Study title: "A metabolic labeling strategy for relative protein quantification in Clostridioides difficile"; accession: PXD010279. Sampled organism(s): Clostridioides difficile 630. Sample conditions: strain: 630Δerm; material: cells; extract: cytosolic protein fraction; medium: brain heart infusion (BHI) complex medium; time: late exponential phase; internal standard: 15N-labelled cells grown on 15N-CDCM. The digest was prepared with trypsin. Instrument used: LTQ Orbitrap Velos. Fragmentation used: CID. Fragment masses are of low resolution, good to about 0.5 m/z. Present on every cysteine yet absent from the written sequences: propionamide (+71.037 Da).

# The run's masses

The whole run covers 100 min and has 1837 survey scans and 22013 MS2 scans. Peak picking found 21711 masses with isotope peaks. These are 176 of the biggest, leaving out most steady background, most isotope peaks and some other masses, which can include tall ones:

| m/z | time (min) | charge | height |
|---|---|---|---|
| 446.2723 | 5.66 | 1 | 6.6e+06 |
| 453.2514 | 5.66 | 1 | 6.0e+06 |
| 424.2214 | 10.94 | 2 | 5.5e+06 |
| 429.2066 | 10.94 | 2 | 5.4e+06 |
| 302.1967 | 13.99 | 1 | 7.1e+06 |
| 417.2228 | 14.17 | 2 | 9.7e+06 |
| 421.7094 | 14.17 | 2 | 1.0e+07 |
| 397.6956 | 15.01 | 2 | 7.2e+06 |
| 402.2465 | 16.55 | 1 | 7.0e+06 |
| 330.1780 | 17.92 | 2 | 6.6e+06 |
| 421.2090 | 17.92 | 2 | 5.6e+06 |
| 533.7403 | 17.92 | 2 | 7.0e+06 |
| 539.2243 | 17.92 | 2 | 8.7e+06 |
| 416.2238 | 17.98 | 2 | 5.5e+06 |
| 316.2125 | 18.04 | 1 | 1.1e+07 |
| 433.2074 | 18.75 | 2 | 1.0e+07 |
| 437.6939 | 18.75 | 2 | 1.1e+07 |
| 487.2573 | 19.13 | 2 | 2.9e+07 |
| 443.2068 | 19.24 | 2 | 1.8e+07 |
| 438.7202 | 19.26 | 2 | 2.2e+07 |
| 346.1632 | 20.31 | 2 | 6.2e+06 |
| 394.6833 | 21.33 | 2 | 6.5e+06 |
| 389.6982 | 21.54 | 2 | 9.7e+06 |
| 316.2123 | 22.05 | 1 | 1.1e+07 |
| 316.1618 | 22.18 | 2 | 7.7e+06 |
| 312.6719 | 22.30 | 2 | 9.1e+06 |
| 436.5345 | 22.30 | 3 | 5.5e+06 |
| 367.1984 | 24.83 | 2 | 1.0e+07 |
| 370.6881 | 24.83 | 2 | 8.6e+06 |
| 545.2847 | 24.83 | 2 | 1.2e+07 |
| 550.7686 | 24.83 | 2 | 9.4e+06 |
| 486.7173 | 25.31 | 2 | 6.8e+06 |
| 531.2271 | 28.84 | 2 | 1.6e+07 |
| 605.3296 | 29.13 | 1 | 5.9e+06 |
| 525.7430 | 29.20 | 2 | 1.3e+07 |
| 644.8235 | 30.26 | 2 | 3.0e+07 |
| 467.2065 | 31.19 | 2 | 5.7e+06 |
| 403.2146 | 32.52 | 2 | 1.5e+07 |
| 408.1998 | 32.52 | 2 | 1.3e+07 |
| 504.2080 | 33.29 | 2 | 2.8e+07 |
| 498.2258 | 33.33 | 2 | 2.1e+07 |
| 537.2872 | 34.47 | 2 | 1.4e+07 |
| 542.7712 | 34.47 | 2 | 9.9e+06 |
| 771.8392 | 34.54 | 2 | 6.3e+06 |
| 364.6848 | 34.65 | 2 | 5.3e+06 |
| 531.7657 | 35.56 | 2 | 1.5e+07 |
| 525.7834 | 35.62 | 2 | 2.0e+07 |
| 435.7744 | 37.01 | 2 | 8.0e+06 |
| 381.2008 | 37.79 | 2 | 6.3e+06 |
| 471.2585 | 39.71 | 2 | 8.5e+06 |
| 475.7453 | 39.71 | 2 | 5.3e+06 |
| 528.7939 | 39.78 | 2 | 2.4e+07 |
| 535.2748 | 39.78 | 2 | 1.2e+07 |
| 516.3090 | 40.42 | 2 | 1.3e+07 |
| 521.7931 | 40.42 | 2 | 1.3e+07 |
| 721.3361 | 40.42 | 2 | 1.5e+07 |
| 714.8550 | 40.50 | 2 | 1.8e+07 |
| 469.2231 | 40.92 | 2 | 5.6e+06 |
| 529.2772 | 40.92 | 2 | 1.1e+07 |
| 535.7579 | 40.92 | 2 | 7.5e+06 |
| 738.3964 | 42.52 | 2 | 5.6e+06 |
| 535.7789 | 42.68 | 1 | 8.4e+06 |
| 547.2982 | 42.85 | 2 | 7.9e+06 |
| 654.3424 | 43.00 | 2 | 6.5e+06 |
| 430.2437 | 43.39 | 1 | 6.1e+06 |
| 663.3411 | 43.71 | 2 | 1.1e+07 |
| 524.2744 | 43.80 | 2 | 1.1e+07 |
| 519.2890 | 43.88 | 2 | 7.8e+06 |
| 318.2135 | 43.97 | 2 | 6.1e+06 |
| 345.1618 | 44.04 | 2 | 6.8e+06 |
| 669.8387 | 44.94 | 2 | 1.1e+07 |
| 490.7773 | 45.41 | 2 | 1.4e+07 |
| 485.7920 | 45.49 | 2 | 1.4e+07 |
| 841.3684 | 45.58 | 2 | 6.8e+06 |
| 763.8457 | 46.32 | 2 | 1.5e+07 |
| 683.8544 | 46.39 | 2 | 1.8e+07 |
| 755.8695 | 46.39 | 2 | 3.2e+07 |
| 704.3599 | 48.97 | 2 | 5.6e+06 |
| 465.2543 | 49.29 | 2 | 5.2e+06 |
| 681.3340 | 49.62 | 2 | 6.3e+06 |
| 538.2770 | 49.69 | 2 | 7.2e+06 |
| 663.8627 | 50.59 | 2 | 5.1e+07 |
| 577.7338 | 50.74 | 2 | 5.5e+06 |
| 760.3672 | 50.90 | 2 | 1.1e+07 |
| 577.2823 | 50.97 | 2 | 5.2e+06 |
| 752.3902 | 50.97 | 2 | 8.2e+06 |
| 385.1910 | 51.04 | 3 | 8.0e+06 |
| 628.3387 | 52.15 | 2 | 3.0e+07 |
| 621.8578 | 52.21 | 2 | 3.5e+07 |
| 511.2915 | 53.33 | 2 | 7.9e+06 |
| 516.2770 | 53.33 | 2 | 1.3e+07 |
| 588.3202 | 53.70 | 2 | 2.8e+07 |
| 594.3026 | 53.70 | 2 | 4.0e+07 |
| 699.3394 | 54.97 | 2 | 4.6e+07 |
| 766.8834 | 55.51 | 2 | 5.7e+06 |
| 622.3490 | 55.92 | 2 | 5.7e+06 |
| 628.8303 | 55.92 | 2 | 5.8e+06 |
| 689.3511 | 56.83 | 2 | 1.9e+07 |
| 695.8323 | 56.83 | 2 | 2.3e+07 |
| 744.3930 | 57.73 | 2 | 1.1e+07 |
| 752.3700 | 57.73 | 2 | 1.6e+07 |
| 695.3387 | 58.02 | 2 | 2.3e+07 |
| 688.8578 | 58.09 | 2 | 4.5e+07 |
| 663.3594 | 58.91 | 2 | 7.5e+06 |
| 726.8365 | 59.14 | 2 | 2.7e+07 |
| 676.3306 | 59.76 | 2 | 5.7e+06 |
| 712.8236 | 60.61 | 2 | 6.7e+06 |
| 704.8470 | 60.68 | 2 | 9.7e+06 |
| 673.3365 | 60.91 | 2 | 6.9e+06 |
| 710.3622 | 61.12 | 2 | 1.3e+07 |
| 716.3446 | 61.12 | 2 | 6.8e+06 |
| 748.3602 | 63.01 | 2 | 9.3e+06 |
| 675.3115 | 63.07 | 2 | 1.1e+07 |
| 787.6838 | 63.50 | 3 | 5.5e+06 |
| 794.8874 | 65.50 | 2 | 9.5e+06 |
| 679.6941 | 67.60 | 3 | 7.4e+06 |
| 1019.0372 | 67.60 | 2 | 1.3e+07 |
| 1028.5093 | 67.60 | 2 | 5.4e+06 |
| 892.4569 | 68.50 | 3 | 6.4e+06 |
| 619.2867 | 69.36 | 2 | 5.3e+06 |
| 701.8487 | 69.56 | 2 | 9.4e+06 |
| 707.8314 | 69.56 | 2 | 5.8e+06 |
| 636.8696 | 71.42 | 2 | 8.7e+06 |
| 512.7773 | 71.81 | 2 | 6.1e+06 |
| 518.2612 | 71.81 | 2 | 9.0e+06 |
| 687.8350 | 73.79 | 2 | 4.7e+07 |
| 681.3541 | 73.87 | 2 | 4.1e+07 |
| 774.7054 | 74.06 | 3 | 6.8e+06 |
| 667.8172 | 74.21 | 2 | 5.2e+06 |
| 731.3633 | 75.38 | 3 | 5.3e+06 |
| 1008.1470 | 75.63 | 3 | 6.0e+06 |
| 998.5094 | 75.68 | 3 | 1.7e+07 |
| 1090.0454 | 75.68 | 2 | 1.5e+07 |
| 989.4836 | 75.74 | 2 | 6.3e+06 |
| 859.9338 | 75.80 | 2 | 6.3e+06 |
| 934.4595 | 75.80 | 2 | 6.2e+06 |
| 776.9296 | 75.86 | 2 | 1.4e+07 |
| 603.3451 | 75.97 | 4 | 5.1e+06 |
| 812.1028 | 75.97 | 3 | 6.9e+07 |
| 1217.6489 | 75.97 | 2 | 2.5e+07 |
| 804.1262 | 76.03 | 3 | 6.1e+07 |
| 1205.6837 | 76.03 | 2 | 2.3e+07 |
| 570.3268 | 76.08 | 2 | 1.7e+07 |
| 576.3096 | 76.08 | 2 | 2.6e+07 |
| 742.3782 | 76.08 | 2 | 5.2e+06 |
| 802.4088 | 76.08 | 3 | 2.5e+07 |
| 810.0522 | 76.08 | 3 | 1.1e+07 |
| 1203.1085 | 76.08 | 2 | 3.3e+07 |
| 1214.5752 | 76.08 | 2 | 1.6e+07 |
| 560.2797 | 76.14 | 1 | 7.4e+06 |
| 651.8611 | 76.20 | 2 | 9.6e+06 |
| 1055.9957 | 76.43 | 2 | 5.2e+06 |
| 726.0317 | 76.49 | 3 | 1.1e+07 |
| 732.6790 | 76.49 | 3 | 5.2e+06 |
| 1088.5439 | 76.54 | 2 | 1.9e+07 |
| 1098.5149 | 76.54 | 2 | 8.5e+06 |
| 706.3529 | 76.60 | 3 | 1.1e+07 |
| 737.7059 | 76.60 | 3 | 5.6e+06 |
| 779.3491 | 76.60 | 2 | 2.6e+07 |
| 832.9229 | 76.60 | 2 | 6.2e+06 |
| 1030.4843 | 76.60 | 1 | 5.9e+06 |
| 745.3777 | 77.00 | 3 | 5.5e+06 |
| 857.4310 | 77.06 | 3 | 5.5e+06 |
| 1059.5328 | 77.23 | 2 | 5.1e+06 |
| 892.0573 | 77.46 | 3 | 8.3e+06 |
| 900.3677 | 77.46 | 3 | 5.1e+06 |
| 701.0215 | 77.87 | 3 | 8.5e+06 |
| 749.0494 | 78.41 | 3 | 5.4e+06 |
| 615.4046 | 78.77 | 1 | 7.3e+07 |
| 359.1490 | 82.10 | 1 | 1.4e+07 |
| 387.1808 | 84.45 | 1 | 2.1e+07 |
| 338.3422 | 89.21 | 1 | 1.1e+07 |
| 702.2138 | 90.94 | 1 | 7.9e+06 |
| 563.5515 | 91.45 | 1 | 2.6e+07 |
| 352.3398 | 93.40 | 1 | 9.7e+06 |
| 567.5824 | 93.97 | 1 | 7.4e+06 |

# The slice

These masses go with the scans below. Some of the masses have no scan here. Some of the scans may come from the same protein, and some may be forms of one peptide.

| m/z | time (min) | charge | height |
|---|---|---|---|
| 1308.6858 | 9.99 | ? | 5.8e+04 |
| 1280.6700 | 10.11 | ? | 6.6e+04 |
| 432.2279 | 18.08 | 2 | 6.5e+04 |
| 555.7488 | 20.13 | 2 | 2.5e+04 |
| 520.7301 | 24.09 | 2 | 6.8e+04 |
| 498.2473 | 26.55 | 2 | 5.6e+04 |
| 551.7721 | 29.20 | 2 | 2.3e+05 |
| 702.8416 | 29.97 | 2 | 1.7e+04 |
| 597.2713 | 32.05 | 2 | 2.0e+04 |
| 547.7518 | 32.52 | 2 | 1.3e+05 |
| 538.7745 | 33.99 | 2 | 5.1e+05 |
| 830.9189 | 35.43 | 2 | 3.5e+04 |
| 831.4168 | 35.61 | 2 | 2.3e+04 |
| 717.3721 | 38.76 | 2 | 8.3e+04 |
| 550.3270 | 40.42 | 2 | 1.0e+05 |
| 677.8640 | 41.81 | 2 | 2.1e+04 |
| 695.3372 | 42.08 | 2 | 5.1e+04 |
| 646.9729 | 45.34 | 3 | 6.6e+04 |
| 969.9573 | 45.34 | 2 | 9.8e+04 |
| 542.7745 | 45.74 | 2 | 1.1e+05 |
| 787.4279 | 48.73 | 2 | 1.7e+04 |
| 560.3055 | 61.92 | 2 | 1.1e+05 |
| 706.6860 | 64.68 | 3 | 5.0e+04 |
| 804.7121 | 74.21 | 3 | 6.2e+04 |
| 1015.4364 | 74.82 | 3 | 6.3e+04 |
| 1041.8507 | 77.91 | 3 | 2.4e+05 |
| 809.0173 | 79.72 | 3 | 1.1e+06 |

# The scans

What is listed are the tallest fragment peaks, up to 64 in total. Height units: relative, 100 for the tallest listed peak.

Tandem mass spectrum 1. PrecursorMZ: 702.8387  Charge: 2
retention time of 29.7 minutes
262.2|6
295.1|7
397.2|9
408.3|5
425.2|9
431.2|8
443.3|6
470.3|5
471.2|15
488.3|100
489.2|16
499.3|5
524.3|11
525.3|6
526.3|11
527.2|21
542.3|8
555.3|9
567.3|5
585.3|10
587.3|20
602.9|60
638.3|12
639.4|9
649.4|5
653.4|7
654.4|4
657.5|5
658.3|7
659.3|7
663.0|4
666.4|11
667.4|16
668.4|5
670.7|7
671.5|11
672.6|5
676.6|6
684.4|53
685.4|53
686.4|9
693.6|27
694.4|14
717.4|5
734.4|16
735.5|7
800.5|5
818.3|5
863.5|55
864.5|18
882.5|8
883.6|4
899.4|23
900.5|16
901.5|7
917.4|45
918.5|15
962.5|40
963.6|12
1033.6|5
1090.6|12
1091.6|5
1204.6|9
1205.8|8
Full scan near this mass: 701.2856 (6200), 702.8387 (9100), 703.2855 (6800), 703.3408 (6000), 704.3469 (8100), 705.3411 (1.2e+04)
Rank 1: TVNGAVEM[Oxidation]VPESR (confidence 90%)
Fragment annotation:
m/z 262.2: y2
m/z 425.2: b5-H2O
m/z 443.3: b5
m/z 470.3: y4-H2O
m/z 471.2: y4-NH3
m/z 488.3: y4
m/z 489.2: y4 isotope
m/z 524.3: b6-H2O
m/z 542.3: b6
m/z 587.3: y5
m/z 602.9: y11 2+
m/z 653.4: b7-H2O
m/z 671.5: b7
m/z 672.6: b7 isotope
m/z 717.4: y6-NH3
m/z 734.4: y6
m/z 735.5: y6 isotope
m/z 800.5: b8-H2O
m/z 818.3: b8
m/z 863.5: y7
m/z 864.5: y7 isotope
m/z 899.4: b9-H2O
m/z 917.4: b9
m/z 918.5: b9 isotope
m/z 962.5: y8
m/z 963.6: y8 isotope
m/z 1033.6: y9
m/z 1090.6: y10
m/z 1091.6: y10 isotope
m/z 1204.6: y11
m/z 1205.8: y11 isotope

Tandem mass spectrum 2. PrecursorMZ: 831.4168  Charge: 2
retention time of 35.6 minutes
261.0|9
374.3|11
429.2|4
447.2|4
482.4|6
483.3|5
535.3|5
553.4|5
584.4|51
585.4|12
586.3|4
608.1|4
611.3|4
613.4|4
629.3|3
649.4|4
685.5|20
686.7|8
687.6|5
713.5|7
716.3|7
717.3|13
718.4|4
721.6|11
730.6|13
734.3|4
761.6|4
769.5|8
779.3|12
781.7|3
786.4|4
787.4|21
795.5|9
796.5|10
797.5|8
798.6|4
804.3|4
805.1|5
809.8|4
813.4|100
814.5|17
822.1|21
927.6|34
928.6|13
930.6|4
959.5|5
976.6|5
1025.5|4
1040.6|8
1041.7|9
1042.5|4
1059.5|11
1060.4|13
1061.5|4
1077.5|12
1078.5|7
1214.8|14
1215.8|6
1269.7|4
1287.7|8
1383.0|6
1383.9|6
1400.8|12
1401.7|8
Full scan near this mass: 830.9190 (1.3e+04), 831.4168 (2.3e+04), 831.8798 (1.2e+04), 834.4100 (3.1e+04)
Rank 1: SNSGTCINQTPIINK selected as M+1 (confidence 90%)
Fragment annotation:
m/z 261.0: y2 or a3
m/z 374.3: y3
m/z 429.2: b5-H2O
m/z 447.2: b5
m/z 584.4: y5
m/z 585.4: y5 isotope
m/z 608.1: y10 2+
m/z 685.5: y6
m/z 686.7: y6 isotope
m/z 716.3: b7-H2O
m/z 717.3: b7-NH3
m/z 718.4: b7-NH3 isotope
m/z 721.6: y13-H2O 2+
m/z 730.6: y13 2+
m/z 734.3: b7
m/z 787.4: y14 2+
m/z 795.5: y7-H2O
m/z 796.5: y7-NH3
m/z 813.4: y7
m/z 814.5: y7 isotope
m/z 822.1: prec-H2O 2+
m/z 927.6: y8
m/z 928.6: y8 isotope
m/z 959.5: b9-NH3
m/z 976.6: b9
m/z 1040.6: y9
m/z 1059.5: b10-H2O
m/z 1060.4: b10-NH3
m/z 1061.5: b10-NH3 isotope
m/z 1077.5: b10
m/z 1078.5: b10 isotope
m/z 1214.8: y10
m/z 1215.8: y10 isotope
m/z 1269.7: b12-H2O
m/z 1287.7: b12
m/z 1400.8: b13
m/z 1401.7: b13 isotope

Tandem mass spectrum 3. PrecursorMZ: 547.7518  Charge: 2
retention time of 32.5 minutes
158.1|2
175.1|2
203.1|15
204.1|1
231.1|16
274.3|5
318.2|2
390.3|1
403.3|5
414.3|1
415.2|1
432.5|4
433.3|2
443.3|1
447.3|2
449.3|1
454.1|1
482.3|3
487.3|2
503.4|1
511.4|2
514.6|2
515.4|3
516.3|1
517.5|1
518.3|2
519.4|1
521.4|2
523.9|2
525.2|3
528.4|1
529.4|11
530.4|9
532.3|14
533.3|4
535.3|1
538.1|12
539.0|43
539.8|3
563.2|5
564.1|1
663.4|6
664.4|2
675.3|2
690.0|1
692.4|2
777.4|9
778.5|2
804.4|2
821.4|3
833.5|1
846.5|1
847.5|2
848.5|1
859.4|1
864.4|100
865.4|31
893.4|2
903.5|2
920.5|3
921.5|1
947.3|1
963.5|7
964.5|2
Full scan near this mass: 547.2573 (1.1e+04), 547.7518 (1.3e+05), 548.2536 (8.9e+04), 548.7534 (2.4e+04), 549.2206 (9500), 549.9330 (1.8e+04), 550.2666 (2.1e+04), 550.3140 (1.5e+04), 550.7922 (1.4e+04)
Rank 1: MVSNMEEVR (confidence 99%)
Fragment annotation:
m/z 175.1: y1
m/z 203.1: a2
m/z 231.1: b2
m/z 274.3: y2
m/z 318.2: b3
m/z 403.3: y3
m/z 482.3: y8 2+
m/z 515.4: y4-NH3
m/z 532.3: y4
m/z 533.3: y4 isotope
m/z 539.0: prec-H2O 2+
m/z 563.2: b5
m/z 564.1: b5 isotope
m/z 663.4: y5
m/z 664.4: y5 isotope
m/z 692.4: b6
m/z 777.4: y6
m/z 778.5: y6 isotope
m/z 804.4: b7-NH3
m/z 821.4: b7
m/z 847.5: y7-NH3
m/z 848.5: y7-NH3 isotope
m/z 864.4: y7
m/z 865.4: y7 isotope
m/z 920.5: b8
m/z 921.5: b8 isotope
m/z 963.5: y8
m/z 964.5: y8 isotope

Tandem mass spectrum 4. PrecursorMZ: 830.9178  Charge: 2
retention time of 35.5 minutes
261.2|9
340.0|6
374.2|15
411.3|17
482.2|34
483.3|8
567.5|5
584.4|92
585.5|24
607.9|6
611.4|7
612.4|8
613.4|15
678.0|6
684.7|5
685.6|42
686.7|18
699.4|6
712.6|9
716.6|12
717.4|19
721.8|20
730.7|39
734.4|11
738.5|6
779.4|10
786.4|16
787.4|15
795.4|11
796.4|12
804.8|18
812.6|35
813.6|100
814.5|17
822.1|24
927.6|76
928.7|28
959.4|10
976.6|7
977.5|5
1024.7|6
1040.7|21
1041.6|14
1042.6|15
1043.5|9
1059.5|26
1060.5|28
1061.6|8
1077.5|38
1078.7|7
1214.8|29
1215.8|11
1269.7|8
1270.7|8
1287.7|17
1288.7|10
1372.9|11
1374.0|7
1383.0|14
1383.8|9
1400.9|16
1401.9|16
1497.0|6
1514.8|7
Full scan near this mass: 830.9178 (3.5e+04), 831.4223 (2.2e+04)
Rank 1: SNSGTCINQTPIINK (confidence 99%)
Fragment annotation:
m/z 261.2: a3 or y2
m/z 374.2: y3
m/z 567.5: y5-NH3
m/z 584.4: y5
m/z 585.5: y5 isotope
m/z 607.9: y10 2+
m/z 678.0: y12-H2O 2+
m/z 685.6: y6
m/z 686.7: y6 isotope
m/z 717.4: b7-NH3
m/z 730.7: y13 2+
m/z 734.4: b7
m/z 813.6: y7
m/z 814.5: y7 isotope
m/z 822.1: prec-H2O 2+
m/z 927.6: y8
m/z 928.7: y8 isotope
m/z 959.4: b9-NH3
m/z 976.6: b9
m/z 977.5: b9 isotope
m/z 1040.7: y9
m/z 1041.6: y9 isotope
m/z 1059.5: b10-H2O
m/z 1060.5: b10-NH3
m/z 1061.6: b10-NH3 isotope
m/z 1077.5: b10
m/z 1078.7: b10 isotope
m/z 1214.8: y10
m/z 1215.8: y10 isotope
m/z 1269.7: b12-H2O
m/z 1270.7: b12-NH3
m/z 1287.7: b12
m/z 1288.7: b12 isotope
m/z 1372.9: y12
m/z 1374.0: y12 isotope
m/z 1400.9: b13
m/z 1401.9: b13 isotope
m/z 1497.0: b14-H2O
m/z 1514.8: b14

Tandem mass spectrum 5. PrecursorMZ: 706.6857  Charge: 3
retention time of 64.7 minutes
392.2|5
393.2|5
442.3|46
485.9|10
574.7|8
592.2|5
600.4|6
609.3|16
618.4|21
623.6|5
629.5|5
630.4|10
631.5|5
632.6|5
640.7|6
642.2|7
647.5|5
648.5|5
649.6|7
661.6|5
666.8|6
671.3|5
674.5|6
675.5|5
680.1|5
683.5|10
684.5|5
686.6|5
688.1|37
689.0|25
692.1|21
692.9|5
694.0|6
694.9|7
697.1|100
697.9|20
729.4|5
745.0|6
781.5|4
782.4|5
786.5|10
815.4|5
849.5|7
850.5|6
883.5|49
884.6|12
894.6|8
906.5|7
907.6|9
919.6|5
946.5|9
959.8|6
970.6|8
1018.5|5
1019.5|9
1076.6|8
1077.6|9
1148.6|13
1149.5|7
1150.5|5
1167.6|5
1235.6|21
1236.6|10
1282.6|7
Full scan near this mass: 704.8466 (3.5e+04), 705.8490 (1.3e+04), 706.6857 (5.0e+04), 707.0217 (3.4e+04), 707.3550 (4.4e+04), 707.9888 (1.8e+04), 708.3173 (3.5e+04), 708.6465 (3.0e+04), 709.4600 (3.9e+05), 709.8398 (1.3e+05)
Rank 1: VFTREN[Deamidated]GDDLSPGVNELVR (confidence 65%); else another sequence or form (confidence 35%)
Fragment annotation:
m/z 442.3: y8 2+
m/z 485.9: y9 2+
m/z 574.7: b10 2+
m/z 609.3: b11-H2O 2+
m/z 618.4: b11 2+
m/z 630.4: y5
m/z 631.5: y5 isotope
m/z 666.8: b12 2+
m/z 729.4: y6
m/z 745.0: b14 2+
m/z 786.5: y7
m/z 883.5: y8
m/z 884.6: y8 isotope
m/z 970.6: y9
m/z 1018.5: b9-NH3
m/z 1148.6: b10
m/z 1149.5: b10 isotope
m/z 1235.6: b11
m/z 1236.6: b11 isotope

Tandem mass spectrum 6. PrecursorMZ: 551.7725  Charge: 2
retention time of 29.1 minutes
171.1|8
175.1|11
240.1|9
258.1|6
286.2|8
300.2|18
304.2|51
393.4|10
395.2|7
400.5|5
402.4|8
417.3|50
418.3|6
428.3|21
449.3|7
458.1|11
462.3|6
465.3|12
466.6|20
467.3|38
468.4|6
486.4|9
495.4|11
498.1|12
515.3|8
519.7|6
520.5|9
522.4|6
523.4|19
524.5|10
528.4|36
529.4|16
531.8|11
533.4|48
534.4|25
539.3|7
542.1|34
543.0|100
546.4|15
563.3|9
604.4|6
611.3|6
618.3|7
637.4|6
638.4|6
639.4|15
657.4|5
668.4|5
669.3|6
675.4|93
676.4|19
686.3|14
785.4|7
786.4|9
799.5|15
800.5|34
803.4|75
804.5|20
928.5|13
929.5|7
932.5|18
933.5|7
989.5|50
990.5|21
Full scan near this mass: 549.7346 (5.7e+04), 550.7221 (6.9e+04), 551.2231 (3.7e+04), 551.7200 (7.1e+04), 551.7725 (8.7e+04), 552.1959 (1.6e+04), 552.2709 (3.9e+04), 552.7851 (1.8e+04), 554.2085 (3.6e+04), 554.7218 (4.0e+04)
Rank 1: LGEQEEIER (confidence 99%)
Fragment annotation:
m/z 171.1: b2
m/z 175.1: y1
m/z 286.2: y2-H2O
m/z 300.2: b3
m/z 304.2: y2
m/z 393.4: y6-H2O 2+
m/z 402.4: y6 2+
m/z 417.3: y3
m/z 418.3: y3 isotope
m/z 428.3: b4
m/z 486.4: y8-H2O 2+
m/z 495.4: y8 2+
m/z 539.3: b5-H2O
m/z 543.0: prec-H2O 2+
m/z 546.4: y4
m/z 657.4: y5-H2O
m/z 668.4: b6-H2O
m/z 669.3: b6-NH3
m/z 675.4: y5
m/z 676.4: y5 isotope
m/z 686.3: b6
m/z 785.4: y6-H2O
m/z 786.4: y6-NH3
m/z 799.5: b7
m/z 803.4: y6
m/z 804.5: y6 isotope
m/z 928.5: b8
m/z 929.5: b8 isotope
m/z 932.5: y7
m/z 933.5: y7 isotope
m/z 989.5: y8
m/z 990.5: y8 isotope

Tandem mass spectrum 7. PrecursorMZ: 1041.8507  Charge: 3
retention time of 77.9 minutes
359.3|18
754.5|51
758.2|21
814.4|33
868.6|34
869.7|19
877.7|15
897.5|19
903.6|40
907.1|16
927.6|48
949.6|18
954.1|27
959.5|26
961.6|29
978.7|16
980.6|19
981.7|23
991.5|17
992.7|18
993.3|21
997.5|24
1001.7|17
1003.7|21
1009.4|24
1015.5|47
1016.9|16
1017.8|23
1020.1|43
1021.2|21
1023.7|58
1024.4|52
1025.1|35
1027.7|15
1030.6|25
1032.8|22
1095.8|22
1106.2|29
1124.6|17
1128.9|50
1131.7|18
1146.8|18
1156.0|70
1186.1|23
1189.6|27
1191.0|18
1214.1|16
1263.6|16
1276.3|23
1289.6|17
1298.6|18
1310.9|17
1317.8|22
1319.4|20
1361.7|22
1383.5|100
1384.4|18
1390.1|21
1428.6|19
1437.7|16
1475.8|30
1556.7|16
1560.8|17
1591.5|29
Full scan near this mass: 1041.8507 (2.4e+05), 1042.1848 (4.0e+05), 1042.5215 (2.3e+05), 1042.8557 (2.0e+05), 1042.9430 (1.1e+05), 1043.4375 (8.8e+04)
Rank 1: VLPEEDMPFMEN[Deamidated]GTPLDIILNPQGIPSR (confidence 80%); else another sequence or form (confidence 20%)
Fragment annotation:
m/z 359.3: y3
m/z 754.5: y7
m/z 758.2: y14-H2O 2+
m/z 814.4: b7
m/z 868.6: y8
m/z 869.7: y8 isotope
m/z 903.6: y17 2+
m/z 981.7: y9
m/z 1015.5: b18 2+
m/z 1128.9: b20 2+
m/z 1146.8: y21-H2O 2+
m/z 1156.0: y21 2+
m/z 1189.6: b10
m/z 1317.8: b24-H2O 2+
m/z 1383.5: b25 2+

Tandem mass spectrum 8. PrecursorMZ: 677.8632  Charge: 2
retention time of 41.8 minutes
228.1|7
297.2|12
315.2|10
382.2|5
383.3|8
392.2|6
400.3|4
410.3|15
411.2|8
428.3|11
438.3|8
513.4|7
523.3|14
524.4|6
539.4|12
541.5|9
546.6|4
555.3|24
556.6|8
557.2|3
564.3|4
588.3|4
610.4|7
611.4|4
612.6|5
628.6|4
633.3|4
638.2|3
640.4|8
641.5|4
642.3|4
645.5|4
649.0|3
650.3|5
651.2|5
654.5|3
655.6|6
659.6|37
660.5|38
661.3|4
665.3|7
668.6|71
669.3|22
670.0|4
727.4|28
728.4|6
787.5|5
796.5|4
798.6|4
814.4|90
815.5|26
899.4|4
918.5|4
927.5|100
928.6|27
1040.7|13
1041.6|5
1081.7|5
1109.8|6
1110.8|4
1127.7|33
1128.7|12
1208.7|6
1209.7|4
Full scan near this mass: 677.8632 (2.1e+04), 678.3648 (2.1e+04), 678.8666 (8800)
Rank 1: LNSIISSTTYQK (confidence 99%)
Fragment annotation:
m/z 228.1: b2
m/z 297.2: b3-H2O
m/z 315.2: b3
m/z 400.3: a4
m/z 410.3: b4-H2O
m/z 428.3: b4
m/z 438.3: y3
m/z 513.4: a5
m/z 523.3: b5-H2O
m/z 539.4: y4
m/z 541.5: b5
m/z 555.3: y10-H2O 2+
m/z 610.4: b6-H2O
m/z 640.4: y5
m/z 641.5: y5 isotope
m/z 668.6: prec-H2O 2+
m/z 727.4: y6
m/z 728.4: y6 isotope
m/z 796.5: y7-H2O
m/z 798.6: b8-H2O
m/z 814.4: y7
m/z 815.5: y7 isotope
m/z 927.5: y8
m/z 928.6: y8 isotope
m/z 1040.7: y9
m/z 1041.6: y9 isotope
m/z 1127.7: y10
m/z 1128.7: y10 isotope
m/z 1208.7: b11
m/z 1209.7: b11 isotope

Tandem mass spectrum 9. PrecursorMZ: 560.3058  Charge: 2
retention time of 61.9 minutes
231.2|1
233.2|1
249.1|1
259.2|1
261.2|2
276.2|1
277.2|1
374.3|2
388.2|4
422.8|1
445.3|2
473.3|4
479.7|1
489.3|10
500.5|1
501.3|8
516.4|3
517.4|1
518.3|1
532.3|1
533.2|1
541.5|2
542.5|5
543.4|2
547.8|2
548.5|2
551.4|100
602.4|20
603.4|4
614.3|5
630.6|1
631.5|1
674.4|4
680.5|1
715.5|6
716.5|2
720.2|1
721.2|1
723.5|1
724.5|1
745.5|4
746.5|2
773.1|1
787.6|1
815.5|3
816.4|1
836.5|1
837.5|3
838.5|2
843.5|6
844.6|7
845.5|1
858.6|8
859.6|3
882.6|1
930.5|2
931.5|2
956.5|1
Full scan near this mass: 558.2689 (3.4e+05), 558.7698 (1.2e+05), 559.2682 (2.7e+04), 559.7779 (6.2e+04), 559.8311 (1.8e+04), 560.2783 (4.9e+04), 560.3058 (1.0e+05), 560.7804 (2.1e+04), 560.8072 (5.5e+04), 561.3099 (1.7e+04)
Rank 1: QFEILDNIK (confidence 99%)
Fragment annotation:
m/z 374.3: y3
m/z 388.2: b3-NH3
m/z 489.3: y4
m/z 501.3: b4-NH3
m/z 551.4: prec-H2O 2+
m/z 602.4: y5
m/z 614.3: b5-NH3
m/z 715.5: y6
m/z 716.5: y6 isotope
m/z 843.5: b7-NH3
m/z 844.6: y7
m/z 845.5: y7 isotope

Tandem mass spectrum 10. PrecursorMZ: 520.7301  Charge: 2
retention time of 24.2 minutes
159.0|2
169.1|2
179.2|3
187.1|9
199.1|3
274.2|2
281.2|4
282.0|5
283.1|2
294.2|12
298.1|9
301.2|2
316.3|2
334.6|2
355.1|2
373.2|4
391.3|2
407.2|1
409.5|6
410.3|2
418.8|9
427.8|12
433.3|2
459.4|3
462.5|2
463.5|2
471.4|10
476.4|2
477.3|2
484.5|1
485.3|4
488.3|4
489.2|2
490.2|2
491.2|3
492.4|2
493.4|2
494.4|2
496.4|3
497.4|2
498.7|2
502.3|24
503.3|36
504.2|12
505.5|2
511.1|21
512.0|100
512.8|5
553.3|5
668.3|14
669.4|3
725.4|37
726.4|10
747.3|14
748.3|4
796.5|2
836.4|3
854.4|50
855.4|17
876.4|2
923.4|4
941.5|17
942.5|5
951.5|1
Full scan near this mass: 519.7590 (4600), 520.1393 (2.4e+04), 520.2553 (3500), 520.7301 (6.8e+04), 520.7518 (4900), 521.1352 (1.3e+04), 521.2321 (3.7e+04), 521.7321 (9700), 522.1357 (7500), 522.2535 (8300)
Rank 1: VSEGN[Deamidated]GSDFK (confidence 99%)
Fragment annotation:
m/z 169.1: b2-H2O
m/z 187.1: b2
m/z 294.2: y2
m/z 298.1: b3-H2O
m/z 355.1: b4-H2O
m/z 373.2: b4
m/z 418.8: y8-H2O 2+
m/z 427.8: y8 2+
m/z 471.4: y9 2+
m/z 488.3: b5
m/z 496.4: y4
m/z 512.0: prec-H2O 2+
m/z 553.3: y5
m/z 668.3: y6
m/z 669.4: y6 isotope
m/z 725.4: y7
m/z 726.4: y7 isotope
m/z 747.3: b8
m/z 748.3: b8 isotope
m/z 836.4: y8-H2O
m/z 854.4: y8
m/z 855.4: y8 isotope
m/z 923.4: y9-H2O
m/z 941.5: y9
m/z 942.5: y9 isotope

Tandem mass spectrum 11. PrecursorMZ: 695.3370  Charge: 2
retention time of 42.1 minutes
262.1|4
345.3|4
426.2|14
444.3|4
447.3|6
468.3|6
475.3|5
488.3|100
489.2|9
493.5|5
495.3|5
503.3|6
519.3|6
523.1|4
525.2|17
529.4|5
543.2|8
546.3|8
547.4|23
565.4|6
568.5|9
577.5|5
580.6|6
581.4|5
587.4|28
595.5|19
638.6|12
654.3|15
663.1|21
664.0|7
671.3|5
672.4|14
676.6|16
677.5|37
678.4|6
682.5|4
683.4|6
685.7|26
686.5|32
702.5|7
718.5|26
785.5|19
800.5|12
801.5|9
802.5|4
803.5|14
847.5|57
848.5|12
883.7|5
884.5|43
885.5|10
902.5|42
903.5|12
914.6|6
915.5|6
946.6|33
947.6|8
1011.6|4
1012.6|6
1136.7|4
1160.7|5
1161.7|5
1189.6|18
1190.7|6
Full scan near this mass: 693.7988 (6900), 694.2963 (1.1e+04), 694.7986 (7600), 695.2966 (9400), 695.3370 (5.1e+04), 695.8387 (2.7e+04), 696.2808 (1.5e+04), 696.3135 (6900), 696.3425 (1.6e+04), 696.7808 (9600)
Against scan 1, this peptide measures about 15.00 Da lighter. Shared peaks include that scan's y2, y4 and y5. Moved by the same mass, divided by the ion's charge: that scan's b8 to 803.5, b9 to 902.5, y11 to 1189.6, y11 2+ to 595.5.
Rank 1: TVN[Deamidated]GAVEMVPESR (confidence 95%)
Fragment annotation:
m/z 262.1: y2
m/z 345.3: a4
m/z 426.2: b5-H2O
m/z 444.3: b5
m/z 488.3: y4
m/z 489.2: y4 isotope
m/z 543.2: b6
m/z 587.4: y5
m/z 595.5: y11 2+
m/z 672.4: b7
m/z 686.5: prec-H2O 2+
m/z 718.5: y6
m/z 785.5: b8-H2O
m/z 803.5: b8
m/z 847.5: y7
m/z 848.5: y7 isotope
m/z 884.5: b9-H2O
m/z 902.5: b9
m/z 903.5: b9 isotope
m/z 946.6: y8
m/z 947.6: y8 isotope
m/z 1189.6: y11
m/z 1190.7: y11 isotope

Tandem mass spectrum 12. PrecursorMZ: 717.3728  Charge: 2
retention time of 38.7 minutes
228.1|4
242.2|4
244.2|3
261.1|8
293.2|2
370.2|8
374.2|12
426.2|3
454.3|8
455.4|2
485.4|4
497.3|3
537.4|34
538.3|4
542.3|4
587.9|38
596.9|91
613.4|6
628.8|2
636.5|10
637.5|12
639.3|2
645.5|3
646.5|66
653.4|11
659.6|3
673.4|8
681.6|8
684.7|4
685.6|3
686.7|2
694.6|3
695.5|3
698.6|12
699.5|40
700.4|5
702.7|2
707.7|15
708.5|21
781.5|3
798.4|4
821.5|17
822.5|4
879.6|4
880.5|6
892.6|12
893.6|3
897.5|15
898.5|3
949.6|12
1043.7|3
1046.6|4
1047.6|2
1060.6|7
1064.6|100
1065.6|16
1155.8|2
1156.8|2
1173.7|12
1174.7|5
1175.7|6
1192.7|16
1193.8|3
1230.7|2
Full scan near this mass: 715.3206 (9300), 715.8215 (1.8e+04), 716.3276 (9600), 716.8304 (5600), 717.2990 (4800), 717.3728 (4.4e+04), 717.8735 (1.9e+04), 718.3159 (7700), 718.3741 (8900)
Rank 1: AAVQN[Deamidated]GANAVYLGGK (confidence 99%)
Fragment annotation:
m/z 242.2: b3
m/z 244.2: y3-NH3
m/z 261.1: y3
m/z 370.2: b4
m/z 374.2: y4
m/z 485.4: b5
m/z 537.4: y5
m/z 538.3: y5 isotope
m/z 542.3: b6
m/z 596.9: y12 2+
m/z 613.4: b7
m/z 636.5: y6
m/z 646.5: y13 2+
m/z 699.5: a8
m/z 708.5: prec-H2O 2+
m/z 781.5: b9-NH3
m/z 798.4: b9
m/z 821.5: y8
m/z 822.5: y8 isotope
m/z 879.6: b10-H2O
m/z 880.5: b10-NH3
m/z 892.6: y9
m/z 893.6: y9 isotope
m/z 897.5: b10
m/z 898.5: b10 isotope
m/z 949.6: y10
m/z 1046.6: y11-H2O
m/z 1060.6: b11
m/z 1064.6: y11
m/z 1065.6: y11 isotope
m/z 1155.8: b12-H2O
m/z 1173.7: b12
m/z 1175.7: y12-NH3
m/z 1192.7: y12
m/z 1193.8: y12 isotope
m/z 1230.7: b13

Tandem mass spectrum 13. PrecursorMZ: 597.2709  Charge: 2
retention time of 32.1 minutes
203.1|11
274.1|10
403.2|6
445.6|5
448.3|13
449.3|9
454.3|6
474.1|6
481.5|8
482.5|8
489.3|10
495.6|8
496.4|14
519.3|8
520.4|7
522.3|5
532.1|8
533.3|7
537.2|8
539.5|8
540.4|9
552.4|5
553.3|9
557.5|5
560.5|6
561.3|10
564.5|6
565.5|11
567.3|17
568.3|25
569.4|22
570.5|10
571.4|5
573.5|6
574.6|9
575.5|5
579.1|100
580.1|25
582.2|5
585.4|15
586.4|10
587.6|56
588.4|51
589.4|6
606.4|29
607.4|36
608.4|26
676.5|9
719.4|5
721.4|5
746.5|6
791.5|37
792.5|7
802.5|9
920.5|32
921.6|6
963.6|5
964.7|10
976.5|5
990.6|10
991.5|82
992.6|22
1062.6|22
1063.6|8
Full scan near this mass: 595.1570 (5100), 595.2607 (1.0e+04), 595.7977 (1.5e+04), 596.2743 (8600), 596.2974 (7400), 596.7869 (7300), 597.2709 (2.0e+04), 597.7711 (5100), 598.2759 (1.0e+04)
Rank 1: MAAEDDITEAK (confidence 99%)
Fragment annotation:
m/z 203.1: b2
m/z 274.1: b3
m/z 403.2: b4
m/z 448.3: y4
m/z 496.4: y9 2+
m/z 532.1: y10 2+
m/z 561.3: y5
m/z 676.5: y6
m/z 746.5: b7
m/z 791.5: y7
m/z 792.5: y7 isotope
m/z 920.5: y8
m/z 921.6: y8 isotope
m/z 976.5: b9
m/z 991.5: y9
m/z 992.6: y9 isotope
m/z 1062.6: y10
m/z 1063.6: y10 isotope

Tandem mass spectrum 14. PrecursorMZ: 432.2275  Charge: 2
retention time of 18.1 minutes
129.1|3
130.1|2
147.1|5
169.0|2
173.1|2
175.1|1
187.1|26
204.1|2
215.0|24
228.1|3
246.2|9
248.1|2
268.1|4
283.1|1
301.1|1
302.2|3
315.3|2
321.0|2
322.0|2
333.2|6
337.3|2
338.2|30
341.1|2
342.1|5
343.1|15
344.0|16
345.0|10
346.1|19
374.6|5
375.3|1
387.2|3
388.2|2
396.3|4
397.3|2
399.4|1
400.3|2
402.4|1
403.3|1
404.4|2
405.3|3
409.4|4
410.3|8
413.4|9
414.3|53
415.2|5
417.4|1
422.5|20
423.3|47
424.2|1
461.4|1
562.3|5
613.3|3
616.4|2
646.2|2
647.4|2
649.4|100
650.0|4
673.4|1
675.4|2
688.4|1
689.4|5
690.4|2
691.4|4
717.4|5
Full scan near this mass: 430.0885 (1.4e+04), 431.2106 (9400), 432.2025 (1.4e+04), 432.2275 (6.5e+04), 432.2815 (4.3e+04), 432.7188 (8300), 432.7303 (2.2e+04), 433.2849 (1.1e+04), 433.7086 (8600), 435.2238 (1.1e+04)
Rank 1: DVSTNVTK (confidence 80%); else another sequence or form (confidence 20%)
Fragment annotation:
m/z 129.1: y1-H2O
m/z 147.1: y1
m/z 187.1: a2
m/z 215.0: b2
m/z 302.2: b3
m/z 423.3: prec-H2O 2+
m/z 562.3: y5
m/z 649.4: y6
m/z 689.4: a7
m/z 717.4: b7

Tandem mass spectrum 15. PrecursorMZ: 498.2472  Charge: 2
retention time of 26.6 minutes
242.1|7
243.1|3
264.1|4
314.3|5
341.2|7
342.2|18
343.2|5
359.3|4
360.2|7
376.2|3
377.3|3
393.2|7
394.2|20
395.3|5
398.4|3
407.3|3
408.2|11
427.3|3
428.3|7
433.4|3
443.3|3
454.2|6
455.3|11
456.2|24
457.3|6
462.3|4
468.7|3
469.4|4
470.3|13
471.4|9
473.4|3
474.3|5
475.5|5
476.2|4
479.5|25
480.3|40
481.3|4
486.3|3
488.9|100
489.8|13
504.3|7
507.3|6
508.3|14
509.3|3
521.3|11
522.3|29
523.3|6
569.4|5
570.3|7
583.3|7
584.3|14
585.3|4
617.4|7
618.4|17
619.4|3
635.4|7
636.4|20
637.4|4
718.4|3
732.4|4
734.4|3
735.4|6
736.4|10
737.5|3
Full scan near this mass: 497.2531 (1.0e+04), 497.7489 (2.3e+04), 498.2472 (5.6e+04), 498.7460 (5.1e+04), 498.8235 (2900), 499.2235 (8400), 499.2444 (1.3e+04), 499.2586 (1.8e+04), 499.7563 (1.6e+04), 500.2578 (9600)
Rank 1: none found

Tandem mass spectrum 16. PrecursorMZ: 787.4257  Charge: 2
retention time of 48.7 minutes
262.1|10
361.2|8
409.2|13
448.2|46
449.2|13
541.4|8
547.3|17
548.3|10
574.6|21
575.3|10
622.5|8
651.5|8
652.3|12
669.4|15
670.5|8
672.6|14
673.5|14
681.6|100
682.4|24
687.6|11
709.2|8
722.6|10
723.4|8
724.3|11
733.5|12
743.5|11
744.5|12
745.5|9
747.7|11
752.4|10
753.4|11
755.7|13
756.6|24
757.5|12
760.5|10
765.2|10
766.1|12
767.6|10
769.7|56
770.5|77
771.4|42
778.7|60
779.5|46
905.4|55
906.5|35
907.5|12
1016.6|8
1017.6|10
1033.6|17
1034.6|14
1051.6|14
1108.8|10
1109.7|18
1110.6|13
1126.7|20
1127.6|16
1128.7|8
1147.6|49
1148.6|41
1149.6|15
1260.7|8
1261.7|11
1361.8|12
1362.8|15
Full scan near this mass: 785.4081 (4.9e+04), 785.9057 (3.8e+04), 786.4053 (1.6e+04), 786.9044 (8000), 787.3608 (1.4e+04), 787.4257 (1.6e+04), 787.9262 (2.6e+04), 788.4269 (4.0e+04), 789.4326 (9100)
Rank 1: VITLNQN[Deamidated]GSVVSVDK (confidence 95%)
Fragment annotation:
m/z 262.1: y2
m/z 361.2: y3
m/z 409.2: b4-H2O
m/z 448.2: y4
m/z 449.2: y4 isotope
m/z 541.4: b5
m/z 547.3: y5
m/z 574.6: y11 2+
m/z 652.3: b6-NH3
m/z 669.4: b6
m/z 670.5: b6 isotope
m/z 681.6: y13 2+
m/z 733.5: y7
m/z 778.7: prec-H2O 2+
m/z 905.4: y9
m/z 906.5: y9 isotope
m/z 1016.6: y10-NH3
m/z 1033.6: y10
m/z 1034.6: y10 isotope
m/z 1126.7: b11
m/z 1127.6: b11 isotope
m/z 1147.6: y11
m/z 1148.6: y11 isotope
m/z 1260.7: y12
m/z 1361.8: y13

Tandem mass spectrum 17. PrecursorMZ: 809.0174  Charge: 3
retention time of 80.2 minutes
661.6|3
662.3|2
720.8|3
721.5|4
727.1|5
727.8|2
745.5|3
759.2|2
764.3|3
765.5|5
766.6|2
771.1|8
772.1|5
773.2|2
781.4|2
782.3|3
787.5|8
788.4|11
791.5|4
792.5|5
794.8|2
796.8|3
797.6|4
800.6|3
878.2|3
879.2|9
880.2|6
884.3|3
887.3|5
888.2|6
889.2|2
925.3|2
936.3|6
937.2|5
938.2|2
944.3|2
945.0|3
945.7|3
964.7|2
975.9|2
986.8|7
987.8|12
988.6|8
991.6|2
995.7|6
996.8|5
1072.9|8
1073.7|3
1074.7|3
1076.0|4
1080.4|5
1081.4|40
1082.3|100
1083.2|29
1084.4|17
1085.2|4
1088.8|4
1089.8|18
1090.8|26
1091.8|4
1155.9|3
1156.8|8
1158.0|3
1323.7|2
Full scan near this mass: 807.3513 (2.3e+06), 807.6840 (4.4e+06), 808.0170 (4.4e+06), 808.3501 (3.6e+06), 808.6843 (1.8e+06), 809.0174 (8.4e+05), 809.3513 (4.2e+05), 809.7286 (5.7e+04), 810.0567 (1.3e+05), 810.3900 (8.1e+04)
Rank 1: not identified

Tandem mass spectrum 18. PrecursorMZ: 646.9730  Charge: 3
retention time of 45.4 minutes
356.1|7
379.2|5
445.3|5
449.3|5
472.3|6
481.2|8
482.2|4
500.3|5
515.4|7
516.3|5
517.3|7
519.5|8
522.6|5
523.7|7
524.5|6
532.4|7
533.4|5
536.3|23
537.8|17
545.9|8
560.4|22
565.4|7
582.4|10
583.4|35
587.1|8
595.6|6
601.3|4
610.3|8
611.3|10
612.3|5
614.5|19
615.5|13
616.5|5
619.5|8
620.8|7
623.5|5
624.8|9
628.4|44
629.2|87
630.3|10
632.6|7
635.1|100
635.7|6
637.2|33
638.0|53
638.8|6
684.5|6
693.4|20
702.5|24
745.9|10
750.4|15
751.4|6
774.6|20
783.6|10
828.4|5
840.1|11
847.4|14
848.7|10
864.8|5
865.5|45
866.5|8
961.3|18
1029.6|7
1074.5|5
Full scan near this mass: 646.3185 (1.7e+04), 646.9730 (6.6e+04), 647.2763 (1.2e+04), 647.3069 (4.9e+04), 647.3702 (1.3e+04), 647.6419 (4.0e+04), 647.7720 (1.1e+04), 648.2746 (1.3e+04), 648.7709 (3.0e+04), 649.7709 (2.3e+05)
Rank 1: ELMGSNTNNIDTLSNTSK (confidence 98%)
Fragment annotation:
m/z 356.1: b3-H2O
m/z 449.3: y4
m/z 481.2: b9 2+
m/z 536.3: y5
m/z 537.8: b10 2+ or y10-H2O 2+
m/z 693.4: b13-H2O 2+
m/z 702.5: b13 2+ or y13-H2O 2+
m/z 745.9: b14 2+ or y14-H2O 2+
m/z 750.4: y7
m/z 751.4: y7 isotope
m/z 774.6: y15-H2O 2+
m/z 783.6: y15 2+
m/z 840.1: y16-H2O 2+
m/z 847.4: b8 or y8-H2O
m/z 865.5: y8
m/z 866.5: y8 isotope
m/z 961.3: b9
m/z 1074.5: b10

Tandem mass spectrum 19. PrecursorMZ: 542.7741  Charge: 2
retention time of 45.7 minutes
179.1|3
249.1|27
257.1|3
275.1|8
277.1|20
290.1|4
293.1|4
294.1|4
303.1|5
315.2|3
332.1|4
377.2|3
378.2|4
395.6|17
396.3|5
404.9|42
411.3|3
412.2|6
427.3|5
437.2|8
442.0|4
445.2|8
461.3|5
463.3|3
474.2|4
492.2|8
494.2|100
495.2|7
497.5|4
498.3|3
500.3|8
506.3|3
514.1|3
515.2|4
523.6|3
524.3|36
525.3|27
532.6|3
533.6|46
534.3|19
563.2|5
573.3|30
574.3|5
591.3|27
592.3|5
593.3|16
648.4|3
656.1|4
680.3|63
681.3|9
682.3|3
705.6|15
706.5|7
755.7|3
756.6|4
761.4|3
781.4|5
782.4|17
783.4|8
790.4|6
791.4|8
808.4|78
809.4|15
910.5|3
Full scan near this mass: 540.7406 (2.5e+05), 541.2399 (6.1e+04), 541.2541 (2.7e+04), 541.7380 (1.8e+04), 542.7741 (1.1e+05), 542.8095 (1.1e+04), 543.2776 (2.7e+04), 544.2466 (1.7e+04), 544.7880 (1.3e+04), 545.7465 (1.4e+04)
Rank 1: YLQSVGFDR (confidence 99%)
Fragment annotation:
m/z 249.1: a2
m/z 277.1: b2
m/z 290.1: y2
m/z 377.2: a3
m/z 395.6: y7-H2O 2+
m/z 404.9: y7 2+
m/z 437.2: y3
m/z 474.2: b4-H2O
m/z 492.2: b4
m/z 494.2: y4
m/z 495.2: y4 isotope
m/z 533.6: prec-H2O 2+
m/z 573.3: b5-H2O
m/z 591.3: b5
m/z 592.3: b5 isotope
m/z 593.3: y5
m/z 648.4: b6
m/z 680.3: y6
m/z 681.3: y6 isotope
m/z 790.4: y7-H2O
m/z 791.4: y7-NH3
m/z 808.4: y7
m/z 809.4: y7 isotope
m/z 910.5: b8

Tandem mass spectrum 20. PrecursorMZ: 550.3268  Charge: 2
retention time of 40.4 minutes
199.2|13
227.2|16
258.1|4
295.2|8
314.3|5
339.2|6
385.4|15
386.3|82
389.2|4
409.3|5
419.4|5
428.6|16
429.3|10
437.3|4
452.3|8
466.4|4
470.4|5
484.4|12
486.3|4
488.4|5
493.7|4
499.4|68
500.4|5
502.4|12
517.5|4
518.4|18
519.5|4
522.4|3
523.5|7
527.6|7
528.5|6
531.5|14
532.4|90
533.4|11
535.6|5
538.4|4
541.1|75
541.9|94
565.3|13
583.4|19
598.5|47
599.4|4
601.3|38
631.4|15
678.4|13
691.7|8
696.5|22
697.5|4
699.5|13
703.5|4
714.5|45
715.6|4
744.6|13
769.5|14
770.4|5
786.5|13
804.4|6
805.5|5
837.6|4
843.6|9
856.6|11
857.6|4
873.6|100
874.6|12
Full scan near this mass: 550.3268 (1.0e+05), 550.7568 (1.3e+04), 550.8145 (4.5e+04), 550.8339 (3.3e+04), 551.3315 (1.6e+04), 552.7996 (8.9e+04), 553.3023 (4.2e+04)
Rank 1: LISSTVIPNR (confidence 99%)
Fragment annotation:
m/z 199.2: a2
m/z 227.2: b2
m/z 314.3: b3
m/z 386.3: y3
m/z 437.3: y8 2+
m/z 484.4: b5-H2O
m/z 499.4: y4
m/z 500.4: y4 isotope
m/z 502.4: b5
m/z 541.1: prec-H2O 2+
m/z 583.4: b6-H2O
m/z 598.5: y5
m/z 599.4: y5 isotope
m/z 601.3: b6
m/z 696.5: b7-H2O
m/z 697.5: b7-H2O isotope
m/z 699.5: y6
m/z 714.5: b7
m/z 715.6: b7 isotope
m/z 769.5: y7-NH3
m/z 770.4: y7-NH3 isotope
m/z 786.5: y7
m/z 856.6: y8-NH3
m/z 857.6: y8-NH3 isotope
m/z 873.6: y8
m/z 874.6: y8 isotope

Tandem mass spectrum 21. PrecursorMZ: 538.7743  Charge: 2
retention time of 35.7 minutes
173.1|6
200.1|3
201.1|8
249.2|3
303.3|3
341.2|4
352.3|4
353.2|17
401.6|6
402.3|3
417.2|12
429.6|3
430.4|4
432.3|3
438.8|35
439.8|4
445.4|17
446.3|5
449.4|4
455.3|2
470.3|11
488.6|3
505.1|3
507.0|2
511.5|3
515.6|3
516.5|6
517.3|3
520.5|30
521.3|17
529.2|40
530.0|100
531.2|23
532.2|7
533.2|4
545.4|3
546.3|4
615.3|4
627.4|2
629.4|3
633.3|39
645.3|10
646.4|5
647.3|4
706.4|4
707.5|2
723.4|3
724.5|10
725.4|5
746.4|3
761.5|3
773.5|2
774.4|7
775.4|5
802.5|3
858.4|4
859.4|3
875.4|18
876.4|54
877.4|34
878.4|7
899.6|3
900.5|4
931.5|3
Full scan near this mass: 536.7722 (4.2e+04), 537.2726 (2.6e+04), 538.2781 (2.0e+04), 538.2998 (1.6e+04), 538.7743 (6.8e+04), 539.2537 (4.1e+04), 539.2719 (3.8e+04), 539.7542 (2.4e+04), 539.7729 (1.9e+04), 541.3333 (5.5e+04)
Rank 1: none found

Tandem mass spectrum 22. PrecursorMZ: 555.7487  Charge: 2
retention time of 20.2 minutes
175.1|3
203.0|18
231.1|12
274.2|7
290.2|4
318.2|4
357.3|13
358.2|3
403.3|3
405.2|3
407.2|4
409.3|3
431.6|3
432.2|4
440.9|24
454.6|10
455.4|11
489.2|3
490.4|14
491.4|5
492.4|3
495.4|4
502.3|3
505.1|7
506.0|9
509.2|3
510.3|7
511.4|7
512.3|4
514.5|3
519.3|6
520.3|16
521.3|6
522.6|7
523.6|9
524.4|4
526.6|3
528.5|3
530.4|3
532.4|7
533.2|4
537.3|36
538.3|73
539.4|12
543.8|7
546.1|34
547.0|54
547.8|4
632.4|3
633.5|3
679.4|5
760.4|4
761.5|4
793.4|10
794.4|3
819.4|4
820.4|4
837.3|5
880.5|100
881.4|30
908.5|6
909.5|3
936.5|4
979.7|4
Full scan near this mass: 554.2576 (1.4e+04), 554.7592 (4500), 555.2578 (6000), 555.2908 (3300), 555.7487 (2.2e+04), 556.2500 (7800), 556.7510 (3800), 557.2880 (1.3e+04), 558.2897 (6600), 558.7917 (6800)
Against scan 3, the neutral mass is about 15.99 Da heavier. Shared peaks include scan 3's b2, b3, y1, y2, y3 and y4. Shifted by that mass: that scan's b7 to 837.3, b8 to 936.5, y5 to 679.4, y6 to 793.4, y7 to 880.5.
Rank 1: MVSNM[Oxidation]EEVR (confidence 99%)
Fragment annotation:
m/z 175.1: y1
m/z 231.1: b2
m/z 274.2: y2
m/z 290.2: a3
m/z 318.2: b3
m/z 403.3: y3
m/z 432.2: b4
m/z 440.9: y7 2+
m/z 490.4: y8 2+
m/z 532.4: y4
m/z 547.0: prec-H2O 2+
m/z 679.4: y5
m/z 793.4: y6
m/z 794.4: y6 isotope
m/z 819.4: b7-H2O
m/z 820.4: b7-NH3
m/z 837.3: b7
m/z 880.5: y7
m/z 881.4: y7 isotope
m/z 908.5: a8
m/z 936.5: b8

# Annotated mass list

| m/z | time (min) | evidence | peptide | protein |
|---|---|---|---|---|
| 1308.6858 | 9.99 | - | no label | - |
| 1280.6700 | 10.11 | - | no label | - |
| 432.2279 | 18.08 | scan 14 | DVSTNVTK (uncertain) | mutS2, if the peptide is right |
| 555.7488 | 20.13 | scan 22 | MVSNM[Oxidation]EEVR | glmS |
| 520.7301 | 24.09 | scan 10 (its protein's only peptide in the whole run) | VSEGN[Deamidated]GSDFK | PTS system, glucose-like IIBC component (Q184L8) (rests on one peptide) |
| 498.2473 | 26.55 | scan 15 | no label | - |
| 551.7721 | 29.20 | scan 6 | LGEQEEIER | mutS2 |
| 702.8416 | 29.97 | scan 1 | TVNGAVEM[Oxidation]VPESR | rpoB |
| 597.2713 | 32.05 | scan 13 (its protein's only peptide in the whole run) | MAAEDDITEAK | Multiprotein-complex assembly TPR repeat-containing protein (Q185R2) (rests on one peptide) |
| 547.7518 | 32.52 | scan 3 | MVSNMEEVR | glmS |
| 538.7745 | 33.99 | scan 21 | no label | - |
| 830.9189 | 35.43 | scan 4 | SNSGTCINQTPIINK | rpoB |
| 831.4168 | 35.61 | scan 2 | SNSGTCINQTPIINK selected as M+1 | rpoB |
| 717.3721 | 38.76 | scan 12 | AAVQN[Deamidated]GANAVYLGGK | Peptidase, U32 family (Q189P9) |
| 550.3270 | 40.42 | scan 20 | LISSTVIPNR | rpoB |
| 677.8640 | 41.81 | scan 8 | LNSIISSTTYQK | mutS2 |
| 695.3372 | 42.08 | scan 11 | TVN[Deamidated]GAVEMVPESR | rpoB |
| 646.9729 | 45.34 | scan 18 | ELMGSNTNNIDTLSNTSK | Peptidase, U32 family (Q189P9) |
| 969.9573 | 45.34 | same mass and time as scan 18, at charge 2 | ELMGSNTNNIDTLSNTSK | Peptidase, U32 family (Q189P9) |
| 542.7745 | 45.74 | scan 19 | YLQSVGFDR | Peptidase, U32 family (Q189P9) |
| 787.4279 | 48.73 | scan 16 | VITLNQN[Deamidated]GSVVSVDK | mutS2 |
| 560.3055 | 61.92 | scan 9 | QFEILDNIK | Peptidase, U32 family (Q189P9) |
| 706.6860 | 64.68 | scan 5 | VFTREN[Deamidated]GDDLSPGVNELVR (uncertain) | rpoB, if the peptide is right |
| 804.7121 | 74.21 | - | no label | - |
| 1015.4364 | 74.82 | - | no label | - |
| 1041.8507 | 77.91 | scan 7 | VLPEEDMPFMEN[Deamidated]GTPLDIILNPQGIPSR (uncertain) | rpoB, if the peptide is right |
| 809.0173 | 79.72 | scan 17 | no label | - |

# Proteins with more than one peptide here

- Scans 1, 2, 4, 11 and 20: 3 peptides of DNA-directed RNA polymerase subunit beta (rpoB, Q18CF1). These scans cover residues 156-165, 616-628 and 731-745 of its 1238 residues. Scans 5 and 7 may belong here too.
- Scans 6, 8 and 16: 3 peptides of Endonuclease MutS2 (mutS2, Q189Q3). These scans cover residues 172-183, 242-250 and 652-666 of its 792 residues. Scan 14 may belong here too.
- Scans 9, 12, 18 and 19: 4 peptides of Peptidase, U32 family (CD630_07030, Q189P9). These scans cover residues 18-32, 129-137, 601-618 and 651-659 of its 866 residues.